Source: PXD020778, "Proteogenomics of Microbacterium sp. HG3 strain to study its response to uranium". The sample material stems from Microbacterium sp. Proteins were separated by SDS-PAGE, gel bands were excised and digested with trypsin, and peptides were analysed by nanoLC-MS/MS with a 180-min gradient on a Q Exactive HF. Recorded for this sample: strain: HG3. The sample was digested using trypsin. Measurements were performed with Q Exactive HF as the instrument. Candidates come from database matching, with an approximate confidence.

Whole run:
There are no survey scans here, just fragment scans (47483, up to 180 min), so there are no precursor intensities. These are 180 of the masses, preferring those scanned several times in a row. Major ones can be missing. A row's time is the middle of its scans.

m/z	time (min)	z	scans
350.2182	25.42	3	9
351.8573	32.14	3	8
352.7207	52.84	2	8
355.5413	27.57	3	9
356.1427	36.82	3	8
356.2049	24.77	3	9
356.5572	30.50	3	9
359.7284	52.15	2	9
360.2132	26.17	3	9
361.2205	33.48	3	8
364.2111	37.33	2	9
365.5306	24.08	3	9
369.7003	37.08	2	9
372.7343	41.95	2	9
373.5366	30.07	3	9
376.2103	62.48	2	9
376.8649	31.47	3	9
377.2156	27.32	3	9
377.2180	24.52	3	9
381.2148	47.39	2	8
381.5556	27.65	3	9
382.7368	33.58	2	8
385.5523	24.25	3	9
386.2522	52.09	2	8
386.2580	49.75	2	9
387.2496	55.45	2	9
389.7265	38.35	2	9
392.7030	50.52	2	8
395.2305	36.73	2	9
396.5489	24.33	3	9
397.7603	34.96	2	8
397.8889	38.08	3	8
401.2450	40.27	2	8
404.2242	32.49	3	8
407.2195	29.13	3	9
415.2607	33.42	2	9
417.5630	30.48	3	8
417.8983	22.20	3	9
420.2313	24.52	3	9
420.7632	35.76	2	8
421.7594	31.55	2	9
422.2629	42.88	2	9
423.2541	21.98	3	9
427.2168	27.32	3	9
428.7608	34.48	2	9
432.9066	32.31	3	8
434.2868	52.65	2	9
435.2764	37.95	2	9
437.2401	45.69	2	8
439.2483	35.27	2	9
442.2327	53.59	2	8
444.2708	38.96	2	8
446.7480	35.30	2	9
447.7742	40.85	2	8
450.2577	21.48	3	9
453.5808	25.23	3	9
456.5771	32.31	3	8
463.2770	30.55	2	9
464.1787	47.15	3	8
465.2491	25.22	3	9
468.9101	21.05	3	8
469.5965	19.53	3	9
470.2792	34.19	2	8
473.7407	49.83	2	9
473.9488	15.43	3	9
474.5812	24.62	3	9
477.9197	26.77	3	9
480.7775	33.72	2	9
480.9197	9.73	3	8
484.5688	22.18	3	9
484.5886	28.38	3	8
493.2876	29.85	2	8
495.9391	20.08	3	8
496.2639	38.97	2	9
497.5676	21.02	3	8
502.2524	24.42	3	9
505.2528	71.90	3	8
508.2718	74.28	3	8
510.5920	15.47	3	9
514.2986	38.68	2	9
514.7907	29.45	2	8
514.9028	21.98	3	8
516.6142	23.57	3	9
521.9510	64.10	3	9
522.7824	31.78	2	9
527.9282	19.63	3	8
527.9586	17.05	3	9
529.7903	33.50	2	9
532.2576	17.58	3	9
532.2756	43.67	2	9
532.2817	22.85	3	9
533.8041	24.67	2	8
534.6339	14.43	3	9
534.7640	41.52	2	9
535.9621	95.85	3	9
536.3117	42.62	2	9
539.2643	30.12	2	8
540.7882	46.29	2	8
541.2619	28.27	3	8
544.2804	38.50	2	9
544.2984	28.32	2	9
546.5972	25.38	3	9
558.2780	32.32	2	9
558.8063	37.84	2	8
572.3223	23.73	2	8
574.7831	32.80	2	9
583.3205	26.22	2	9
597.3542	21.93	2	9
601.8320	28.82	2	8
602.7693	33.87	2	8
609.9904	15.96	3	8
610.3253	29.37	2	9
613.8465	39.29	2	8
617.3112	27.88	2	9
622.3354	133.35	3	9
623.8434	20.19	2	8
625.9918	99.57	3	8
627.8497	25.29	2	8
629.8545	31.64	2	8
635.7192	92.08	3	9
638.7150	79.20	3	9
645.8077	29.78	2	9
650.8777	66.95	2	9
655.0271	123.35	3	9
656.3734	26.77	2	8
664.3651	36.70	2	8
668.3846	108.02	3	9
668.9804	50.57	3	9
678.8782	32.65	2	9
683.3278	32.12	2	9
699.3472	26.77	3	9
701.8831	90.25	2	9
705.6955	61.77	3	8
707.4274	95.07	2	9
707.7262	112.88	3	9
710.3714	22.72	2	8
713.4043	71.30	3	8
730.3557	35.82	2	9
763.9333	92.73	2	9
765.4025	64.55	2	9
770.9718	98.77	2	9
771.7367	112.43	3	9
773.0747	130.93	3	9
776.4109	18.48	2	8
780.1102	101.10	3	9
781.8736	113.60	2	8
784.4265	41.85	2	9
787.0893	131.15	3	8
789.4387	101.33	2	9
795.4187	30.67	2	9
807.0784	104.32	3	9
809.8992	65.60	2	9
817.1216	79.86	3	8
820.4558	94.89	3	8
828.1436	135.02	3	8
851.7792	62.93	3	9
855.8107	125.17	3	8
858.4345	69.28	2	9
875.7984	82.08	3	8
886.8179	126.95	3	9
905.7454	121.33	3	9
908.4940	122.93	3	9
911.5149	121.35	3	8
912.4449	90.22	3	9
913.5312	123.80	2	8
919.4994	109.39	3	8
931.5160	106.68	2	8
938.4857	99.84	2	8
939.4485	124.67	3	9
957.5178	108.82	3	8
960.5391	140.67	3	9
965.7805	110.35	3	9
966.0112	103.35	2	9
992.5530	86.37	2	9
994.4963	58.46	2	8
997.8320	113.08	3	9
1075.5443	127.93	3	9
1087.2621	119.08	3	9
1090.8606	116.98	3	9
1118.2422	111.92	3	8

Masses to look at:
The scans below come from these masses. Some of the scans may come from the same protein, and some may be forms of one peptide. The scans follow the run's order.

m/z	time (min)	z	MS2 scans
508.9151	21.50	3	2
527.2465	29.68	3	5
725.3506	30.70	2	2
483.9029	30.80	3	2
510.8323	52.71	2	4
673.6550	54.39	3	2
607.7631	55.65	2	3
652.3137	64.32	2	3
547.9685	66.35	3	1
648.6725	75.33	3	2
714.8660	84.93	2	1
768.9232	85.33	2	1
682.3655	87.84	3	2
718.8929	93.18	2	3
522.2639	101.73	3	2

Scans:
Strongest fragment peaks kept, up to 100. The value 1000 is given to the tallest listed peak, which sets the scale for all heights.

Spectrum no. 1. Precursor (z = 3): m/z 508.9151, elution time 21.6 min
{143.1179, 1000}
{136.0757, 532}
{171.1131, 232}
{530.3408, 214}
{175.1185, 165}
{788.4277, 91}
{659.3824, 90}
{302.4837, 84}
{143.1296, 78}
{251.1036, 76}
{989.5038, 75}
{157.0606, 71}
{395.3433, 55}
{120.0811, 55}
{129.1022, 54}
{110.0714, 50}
Labelled peaks: 136.0757 imm. Y, 143.1179 a2, 171.1131 b2, 175.1185 y1, 251.1036 int. YS, 530.3408 y5, 659.3824 y6, 788.4277 y7, 989.5038 y9
Likeliest peptide: GLSDYSNEEGAVKR
Certainty: high, 90%

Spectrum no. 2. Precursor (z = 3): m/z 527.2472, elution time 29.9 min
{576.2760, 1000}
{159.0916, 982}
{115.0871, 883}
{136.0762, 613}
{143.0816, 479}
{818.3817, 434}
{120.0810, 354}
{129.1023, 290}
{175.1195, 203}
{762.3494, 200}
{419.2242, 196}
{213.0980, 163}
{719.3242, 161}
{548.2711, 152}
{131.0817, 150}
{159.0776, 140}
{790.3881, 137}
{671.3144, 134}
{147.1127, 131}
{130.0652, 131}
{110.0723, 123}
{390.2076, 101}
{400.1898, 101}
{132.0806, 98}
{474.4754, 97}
Labelled peaks: 115.0871 a2, 120.0810 imm. F, 143.0816 b2, 159.0916 imm. W, 175.1195 y1, 390.2076 y3, 576.2760 y5, 671.3144 b7, 719.3242 y12^2, 762.3494 y6, 790.3881 a8, 818.3817 b8
Likeliest peptide: AAADREGFWGEQSR
Certainty: high, 90%

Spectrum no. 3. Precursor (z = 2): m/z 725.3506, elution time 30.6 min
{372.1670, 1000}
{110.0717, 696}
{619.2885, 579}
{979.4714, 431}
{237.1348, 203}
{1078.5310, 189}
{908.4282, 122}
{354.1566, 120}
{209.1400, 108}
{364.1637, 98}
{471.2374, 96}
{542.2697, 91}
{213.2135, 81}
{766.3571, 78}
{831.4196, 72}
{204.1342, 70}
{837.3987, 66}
Labelled peaks: 110.0717 imm. H, 204.1342 y2, 209.1400 int. HV-CO, 237.1348 int. HV, 354.1566 b3-H2O, 364.1637 y3, 372.1670 b3, 471.2374 b4, 542.2697 b5, 619.2885 y6, 766.3571 y7, 831.4196 b8, 837.3987 y8, 908.4282 y9, 979.4714 y10, 1078.5310 y11
Likeliest peptide: AYHVAAAFPSAC(cam)GK
Certainty: very high, 99%

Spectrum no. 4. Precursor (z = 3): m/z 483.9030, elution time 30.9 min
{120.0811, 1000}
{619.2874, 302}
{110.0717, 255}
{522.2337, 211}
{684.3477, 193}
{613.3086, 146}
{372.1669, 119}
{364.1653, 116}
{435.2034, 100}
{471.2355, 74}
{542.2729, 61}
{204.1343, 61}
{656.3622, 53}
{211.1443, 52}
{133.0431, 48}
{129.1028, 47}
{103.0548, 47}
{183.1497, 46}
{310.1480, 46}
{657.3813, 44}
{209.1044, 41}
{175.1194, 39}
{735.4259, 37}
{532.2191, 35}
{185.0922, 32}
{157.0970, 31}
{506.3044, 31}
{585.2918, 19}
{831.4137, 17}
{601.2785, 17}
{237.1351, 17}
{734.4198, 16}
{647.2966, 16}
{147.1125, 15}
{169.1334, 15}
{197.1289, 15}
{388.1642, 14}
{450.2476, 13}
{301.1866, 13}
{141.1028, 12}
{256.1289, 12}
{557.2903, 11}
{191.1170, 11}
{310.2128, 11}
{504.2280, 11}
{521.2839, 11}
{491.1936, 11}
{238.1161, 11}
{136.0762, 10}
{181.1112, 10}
The same neutral mass as scan 3, in a different charge state and at about the same time. The peaks in common include that scan's b3, b4, b5, b8, y2, y3 and y6.
Labelled peaks: 110.0717 imm. H, 120.0811 imm. F, 129.1028 y1-H2O, 133.0431 imm. C(cam), 136.0762 imm. Y, 147.1125 y1, 157.0970 int. PS-CO, 185.0922 int. PS, 204.1343 y2, 237.1351 int. HV, 256.1289 int. PSA, 310.1480 y6^2, 364.1653 y3, 372.1669 b3, 435.2034 y4, 471.2355 b4, 504.2280 y5-H2O, 522.2337 y5, 542.2729 b5, 601.2785 y6-H2O, 613.3086 b6, 619.2874 y6, 684.3477 b7, 831.4137 b8
Likeliest peptide: AYHVAAAFPSAC(cam)GK
Certainty: very high, 99%

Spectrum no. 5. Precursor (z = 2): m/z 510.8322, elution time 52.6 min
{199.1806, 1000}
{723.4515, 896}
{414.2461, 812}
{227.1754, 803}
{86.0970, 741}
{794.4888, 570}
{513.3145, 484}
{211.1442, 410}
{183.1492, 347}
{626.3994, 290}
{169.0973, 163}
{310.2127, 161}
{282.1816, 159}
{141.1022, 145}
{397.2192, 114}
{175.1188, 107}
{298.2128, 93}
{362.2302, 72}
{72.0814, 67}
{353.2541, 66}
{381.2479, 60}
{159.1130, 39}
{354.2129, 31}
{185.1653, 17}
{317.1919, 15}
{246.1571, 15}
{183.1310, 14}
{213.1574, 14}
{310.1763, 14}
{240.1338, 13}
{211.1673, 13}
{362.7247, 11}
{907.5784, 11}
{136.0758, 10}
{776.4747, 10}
Labelled peaks: 72.0814 imm. V, 86.0970 imm. L/I, 141.1022 int. AP-CO, 169.0973 int. AP, 175.1188 y1, 183.1492 int. PI-CO, 199.1806 a2, 211.1442 int. PI, 227.1754 b2, 240.1338 int. PAA, 246.1571 y2, 282.1816 int. IAP, 298.2128 b3, 310.2127 int. PIV, 317.1919 y3, 362.2302 y7^2, 381.2479 int. APIV, 397.2192 y4-NH3, 414.2461 y4, 513.3145 y5, 626.3994 y6, 723.4515 y7, 794.4888 y8, 907.5784 y9
Likeliest peptide: LIAPIVPAAR
Certainty: very high, 99%

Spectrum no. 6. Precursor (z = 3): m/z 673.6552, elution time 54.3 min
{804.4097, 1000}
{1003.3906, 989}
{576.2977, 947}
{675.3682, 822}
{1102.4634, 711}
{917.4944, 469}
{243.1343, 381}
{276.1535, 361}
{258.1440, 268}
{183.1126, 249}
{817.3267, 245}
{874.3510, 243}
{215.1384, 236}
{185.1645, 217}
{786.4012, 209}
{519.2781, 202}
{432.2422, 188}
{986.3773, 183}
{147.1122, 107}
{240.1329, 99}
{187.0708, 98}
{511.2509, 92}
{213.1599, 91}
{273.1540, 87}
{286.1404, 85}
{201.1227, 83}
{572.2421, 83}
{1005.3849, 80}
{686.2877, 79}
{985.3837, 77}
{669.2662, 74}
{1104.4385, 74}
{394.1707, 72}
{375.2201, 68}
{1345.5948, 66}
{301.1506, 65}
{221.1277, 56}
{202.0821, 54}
Labelled peaks: 147.1122 y1, 185.1645 int. VI-CO, 187.0708 int. GE, 202.0821 int. GSG, 213.1599 int. VI, 215.1384 int. IE-CO, 221.1277 a2, 243.1343 int. IE, 258.1440 y2-H2O, 276.1535 y2, 286.1404 int. GEV, 301.1506 int. VGSG, 375.2201 y3, 432.2422 y4, 519.2781 y5, 572.2421 b5, 576.2977 y6, 669.2662 b6-NH3, 675.3682 y7, 686.2877 b6, 786.4012 y8-H2O, 804.4097 y8, 817.3267 b7, 874.3510 b8, 917.4944 y9, 985.3837 b9-H2O, 986.3773 b9-NH3, 1003.3906 b9, 1102.4634 b10
Likeliest peptide: TFGHENMGEVIEVGSGVEK
Certainty: very high, 99%

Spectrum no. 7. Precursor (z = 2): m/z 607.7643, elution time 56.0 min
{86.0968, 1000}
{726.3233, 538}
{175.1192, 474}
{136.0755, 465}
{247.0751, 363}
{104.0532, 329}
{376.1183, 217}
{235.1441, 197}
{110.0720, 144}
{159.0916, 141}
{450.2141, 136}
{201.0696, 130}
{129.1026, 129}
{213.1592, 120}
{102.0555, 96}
Labelled peaks: 86.0968 imm. L/I, 102.0555 imm. E, 104.0532 imm. M, 175.1192 y1, 247.0751 b2, 376.1183 b3, 450.2141 y4, 726.3233 y6
Likeliest peptide: MDEIFEGSMR
Certainty: very high, 99%

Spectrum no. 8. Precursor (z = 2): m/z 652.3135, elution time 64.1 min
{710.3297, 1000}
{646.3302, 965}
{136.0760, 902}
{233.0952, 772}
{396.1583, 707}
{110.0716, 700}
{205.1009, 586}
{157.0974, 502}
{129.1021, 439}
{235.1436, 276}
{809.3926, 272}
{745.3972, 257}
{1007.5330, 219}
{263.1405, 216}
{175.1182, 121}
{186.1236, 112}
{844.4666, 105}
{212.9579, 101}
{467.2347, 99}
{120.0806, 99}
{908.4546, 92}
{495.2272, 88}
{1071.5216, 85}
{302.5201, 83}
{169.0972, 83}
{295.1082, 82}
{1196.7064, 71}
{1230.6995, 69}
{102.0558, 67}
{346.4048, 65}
Labelled peaks: 120.0806 imm. F, 136.0760 imm. Y, 175.1182 y1, 205.1009 a2, 233.0952 b2, 235.1436 int. YV-CO, 263.1405 int. YV, 295.1082 int. MY, 396.1583 b3, 467.2347 a4, 495.2272 b4, 646.3302 y6-CH4SO, 710.3297 y6, 745.3972 y7-CH4SO, 809.3926 y7, 844.4666 y8-CH4SO, 908.4546 y8, 1007.5330 y9-CH4SO, 1071.5216 y9
Likeliest peptide: TMYVVPFSM(ox)GR
Certainty: very high, 99%

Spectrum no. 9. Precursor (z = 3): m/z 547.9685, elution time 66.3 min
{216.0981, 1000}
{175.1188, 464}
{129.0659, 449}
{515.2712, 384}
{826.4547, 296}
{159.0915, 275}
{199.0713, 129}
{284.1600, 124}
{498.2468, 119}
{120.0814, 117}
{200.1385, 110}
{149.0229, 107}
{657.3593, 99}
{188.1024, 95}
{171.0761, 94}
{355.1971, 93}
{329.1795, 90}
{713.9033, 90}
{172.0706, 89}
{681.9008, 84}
Labelled peaks: 159.0915 imm. W, 175.1188 y1, 188.1024 a2, 199.0713 b2-NH3, 216.0981 b2, 329.1795 b3, 498.2468 y4-NH3, 515.2712 y4, 657.3593 y11^2, 681.9008 y12-CH4SO^2, 713.9033 y12^2, 826.4547 y7
Likeliest peptide: TNLAM(ox)LRPTIPGWR
Certainty: high, 90%

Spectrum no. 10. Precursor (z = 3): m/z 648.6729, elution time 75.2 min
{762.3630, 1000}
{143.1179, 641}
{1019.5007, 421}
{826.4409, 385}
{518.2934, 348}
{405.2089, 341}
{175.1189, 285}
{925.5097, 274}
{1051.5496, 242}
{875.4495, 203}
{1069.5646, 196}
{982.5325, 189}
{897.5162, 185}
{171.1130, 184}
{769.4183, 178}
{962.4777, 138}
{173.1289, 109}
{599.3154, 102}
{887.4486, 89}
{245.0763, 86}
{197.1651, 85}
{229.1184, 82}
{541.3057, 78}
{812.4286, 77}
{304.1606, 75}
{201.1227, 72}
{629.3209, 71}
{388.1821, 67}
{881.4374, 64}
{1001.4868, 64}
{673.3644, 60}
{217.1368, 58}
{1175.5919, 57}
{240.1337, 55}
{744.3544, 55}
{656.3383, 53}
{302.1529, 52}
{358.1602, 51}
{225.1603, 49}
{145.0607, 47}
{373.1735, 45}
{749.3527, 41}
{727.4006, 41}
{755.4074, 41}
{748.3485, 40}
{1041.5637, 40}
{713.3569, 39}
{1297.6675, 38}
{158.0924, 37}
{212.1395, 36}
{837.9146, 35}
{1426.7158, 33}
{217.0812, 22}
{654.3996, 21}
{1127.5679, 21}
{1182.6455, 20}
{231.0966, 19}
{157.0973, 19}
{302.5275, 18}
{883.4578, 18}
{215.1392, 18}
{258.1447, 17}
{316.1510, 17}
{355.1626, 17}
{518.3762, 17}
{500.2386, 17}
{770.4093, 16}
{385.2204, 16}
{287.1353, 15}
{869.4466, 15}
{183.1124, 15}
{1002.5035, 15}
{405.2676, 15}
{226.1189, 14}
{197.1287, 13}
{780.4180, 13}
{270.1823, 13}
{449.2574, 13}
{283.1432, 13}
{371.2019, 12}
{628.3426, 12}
Labelled peaks: 143.1179 a2, 145.0607 int. GS, 157.0973 int. GV, 158.0924 y1-NH3, 171.1130 b2, 173.1289 int. SL-CO, 175.1189 y1, 183.1124 int. SL-H2O, 197.1287 int. IT-H2O, 201.1227 int. SL, 215.1392 int. IT, 217.0812 int. DE-CO, 229.1184 int. ID, 231.0966 int. TE, 240.1337 int. GSL-H2O, 245.0763 int. DE, 258.1447 int. GSL, 270.1823 b3, 287.1353 y2-NH3, 304.1606 y2, 316.1510 int. SLD, 358.1602 int. LDE, 371.2019 int. VDR, 373.1735 y6-NH3^2, 385.2204 int. DRI, 388.1821 y3-NH3, 405.2089 y3, 518.2934 y4, 541.3057 b5, 629.3209 y5-H2O, 654.3996 b6, 744.3544 y6-H2O, 762.3630 y6, 769.4183 b7, 770.4093 b15^2, 826.4409 b8, 837.9146 y15^2, 875.4495 y7, 887.4486 y16^2, 897.5162 a9, 925.5097 b9, 962.4777 y8, 982.5325 b10, 1001.4868 y9-H2O, 1019.5007 y9, 1041.5637 a11, 1051.5496 b11-H2O, 1069.5646 b11, 1175.5919 y11, 1182.6455 b12, 1297.6675 b13, 1426.7158 b14
Likeliest peptide: GIVDRIDGVGSLDEITER
Certainty: very high, 99%

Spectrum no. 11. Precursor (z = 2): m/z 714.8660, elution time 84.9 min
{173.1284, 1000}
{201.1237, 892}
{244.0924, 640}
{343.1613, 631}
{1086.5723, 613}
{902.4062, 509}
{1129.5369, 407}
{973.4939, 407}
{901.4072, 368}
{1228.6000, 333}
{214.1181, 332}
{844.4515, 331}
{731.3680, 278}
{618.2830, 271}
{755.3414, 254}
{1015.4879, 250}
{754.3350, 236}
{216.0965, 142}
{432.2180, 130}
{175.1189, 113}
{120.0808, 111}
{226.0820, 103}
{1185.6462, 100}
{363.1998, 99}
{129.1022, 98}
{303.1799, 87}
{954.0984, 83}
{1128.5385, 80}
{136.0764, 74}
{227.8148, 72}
Labelled peaks: 175.1189 y1, 216.0965 a2, 226.0820 b2-H2O, 244.0924 b2, 303.1799 y3, 343.1613 b3, 432.2180 y4, 618.2830 y6, 731.3680 y7, 844.4515 y8, 973.4939 y9, 1086.5723 y10, 1185.6462 y11
Likeliest peptide: NEVIELLADEAGR
Certainty: high, 90%

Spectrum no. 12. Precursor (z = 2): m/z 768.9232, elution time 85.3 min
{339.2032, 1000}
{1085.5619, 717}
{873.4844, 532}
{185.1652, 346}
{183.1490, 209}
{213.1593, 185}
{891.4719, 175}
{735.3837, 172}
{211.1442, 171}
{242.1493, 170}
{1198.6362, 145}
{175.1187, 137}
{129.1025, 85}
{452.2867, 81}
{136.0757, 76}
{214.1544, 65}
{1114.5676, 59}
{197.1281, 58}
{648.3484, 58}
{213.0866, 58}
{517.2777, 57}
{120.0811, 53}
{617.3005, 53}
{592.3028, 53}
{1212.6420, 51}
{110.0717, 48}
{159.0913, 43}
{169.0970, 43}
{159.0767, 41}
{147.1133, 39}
Labelled peaks: 129.1025 y1-H2O, 147.1133 y1, 159.0767 int. GT, 159.0913 imm. W, 169.0970 int. PA, 183.1490 a2, 211.1442 b2, 213.0866 int. PD, 214.1544 int. LQ-CO, 242.1493 int. LQ, 339.2032 b3, 452.2867 b4, 517.2777 y4-H2O, 592.3028 y5, 873.4844 y8, 1085.5619 y10, 1198.6362 y11
Likeliest peptide: PLQIPDPALGTWTK
Certainty: high, 90%

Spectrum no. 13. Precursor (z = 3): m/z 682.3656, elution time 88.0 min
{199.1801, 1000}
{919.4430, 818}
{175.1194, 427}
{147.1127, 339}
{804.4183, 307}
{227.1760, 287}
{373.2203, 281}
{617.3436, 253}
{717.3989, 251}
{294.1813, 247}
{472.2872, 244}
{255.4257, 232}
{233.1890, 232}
Labelled peaks: 175.1194 y1, 199.1801 a2, 227.1760 b2, 373.2203 y3, 472.2872 y4, 717.3989 y7, 804.4183 y8, 919.4430 y9
Likeliest peptide: LIATDLDGTLLDSSSAVTPR
Certainty: high, 90%

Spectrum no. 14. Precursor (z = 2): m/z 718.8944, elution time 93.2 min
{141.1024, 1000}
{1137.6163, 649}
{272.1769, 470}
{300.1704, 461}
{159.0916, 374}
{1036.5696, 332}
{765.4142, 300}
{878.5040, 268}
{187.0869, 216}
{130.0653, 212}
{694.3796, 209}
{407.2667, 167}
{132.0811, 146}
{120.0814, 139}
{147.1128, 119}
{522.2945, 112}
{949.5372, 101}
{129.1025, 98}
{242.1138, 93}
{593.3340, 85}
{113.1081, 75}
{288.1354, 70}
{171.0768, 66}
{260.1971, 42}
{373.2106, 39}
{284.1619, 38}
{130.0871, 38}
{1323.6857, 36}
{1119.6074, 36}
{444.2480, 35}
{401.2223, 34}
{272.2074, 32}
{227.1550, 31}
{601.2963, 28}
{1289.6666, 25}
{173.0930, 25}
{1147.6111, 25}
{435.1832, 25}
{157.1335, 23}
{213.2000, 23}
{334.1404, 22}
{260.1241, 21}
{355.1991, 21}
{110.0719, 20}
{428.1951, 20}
Labelled peaks: 120.0814 imm. F, 129.1025 y1-H2O, 130.0871 y1-NH3, 147.1128 y1, 159.0916 imm. W, 173.0930 int. AT, 242.1138 int. TSA-H2O, 260.1241 int. TSA, 260.1971 y2, 272.1769 a2, 288.1354 int. WT, 300.1704 b2, 334.1404 int. ADF, 373.2106 int. TSAL, 401.2223 b3, 407.2667 y3, 522.2945 y4, 593.3340 y5, 694.3796 y6, 765.4142 y7, 878.5040 y8, 949.5372 y9, 1036.5696 y10, 1119.6074 y11-H2O, 1137.6163 y11, 1323.6857 y12
Likeliest peptide: IWTSALATADFLK
Certainty: very high, 99%

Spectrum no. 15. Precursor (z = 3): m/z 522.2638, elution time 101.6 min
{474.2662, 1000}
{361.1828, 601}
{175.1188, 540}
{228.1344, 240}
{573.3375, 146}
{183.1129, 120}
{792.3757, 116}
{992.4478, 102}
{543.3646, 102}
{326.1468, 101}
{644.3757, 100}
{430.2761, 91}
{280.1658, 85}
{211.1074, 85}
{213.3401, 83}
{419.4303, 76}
Labelled peaks: none
Likeliest peptide: no confident match

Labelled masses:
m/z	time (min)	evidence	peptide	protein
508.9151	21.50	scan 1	GLSDYSNEEGAVKR	-
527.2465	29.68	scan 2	AAADREGFWGEQSR	-
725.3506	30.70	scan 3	AYHVAAAFPSAC(cam)GK	pckG
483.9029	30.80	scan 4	AYHVAAAFPSAC(cam)GK	pckG
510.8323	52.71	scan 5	LIAPIVPAAR	Carbonic anhydrase (A0ACD4B2T9)
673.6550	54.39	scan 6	TFGHENMGEVIEVGSGVEK	-
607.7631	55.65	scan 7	MDEIFEGSMR	pckG
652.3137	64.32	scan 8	TMYVVPFSM(ox)GR	pckG
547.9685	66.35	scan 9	TNLAM(ox)LRPTIPGWR	pckG
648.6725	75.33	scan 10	GIVDRIDGVGSLDEITER	Adenylate kinase (A0ACD4B474)
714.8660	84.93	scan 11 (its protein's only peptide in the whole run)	NEVIELLADEAGR	serB (rests on one peptide)
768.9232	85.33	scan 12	PLQIPDPALGTWTK	-
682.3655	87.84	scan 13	LIATDLDGTLLDSSSAVTPR	-
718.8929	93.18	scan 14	IWTSALATADFLK	HAD-IIA family hydrolase (A0AAJ5VAK9)
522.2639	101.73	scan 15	unassigned	-

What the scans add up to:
- Scans 3, 4, 7, 8 and 9: 4 peptides of Phosphoenolpyruvate carboxykinase [GTP] (pckG, A0AAJ5SK89, Microbacterium maritypicum). These scans cover residues 127-136, 139-149 and 277-304 of its 620 residues.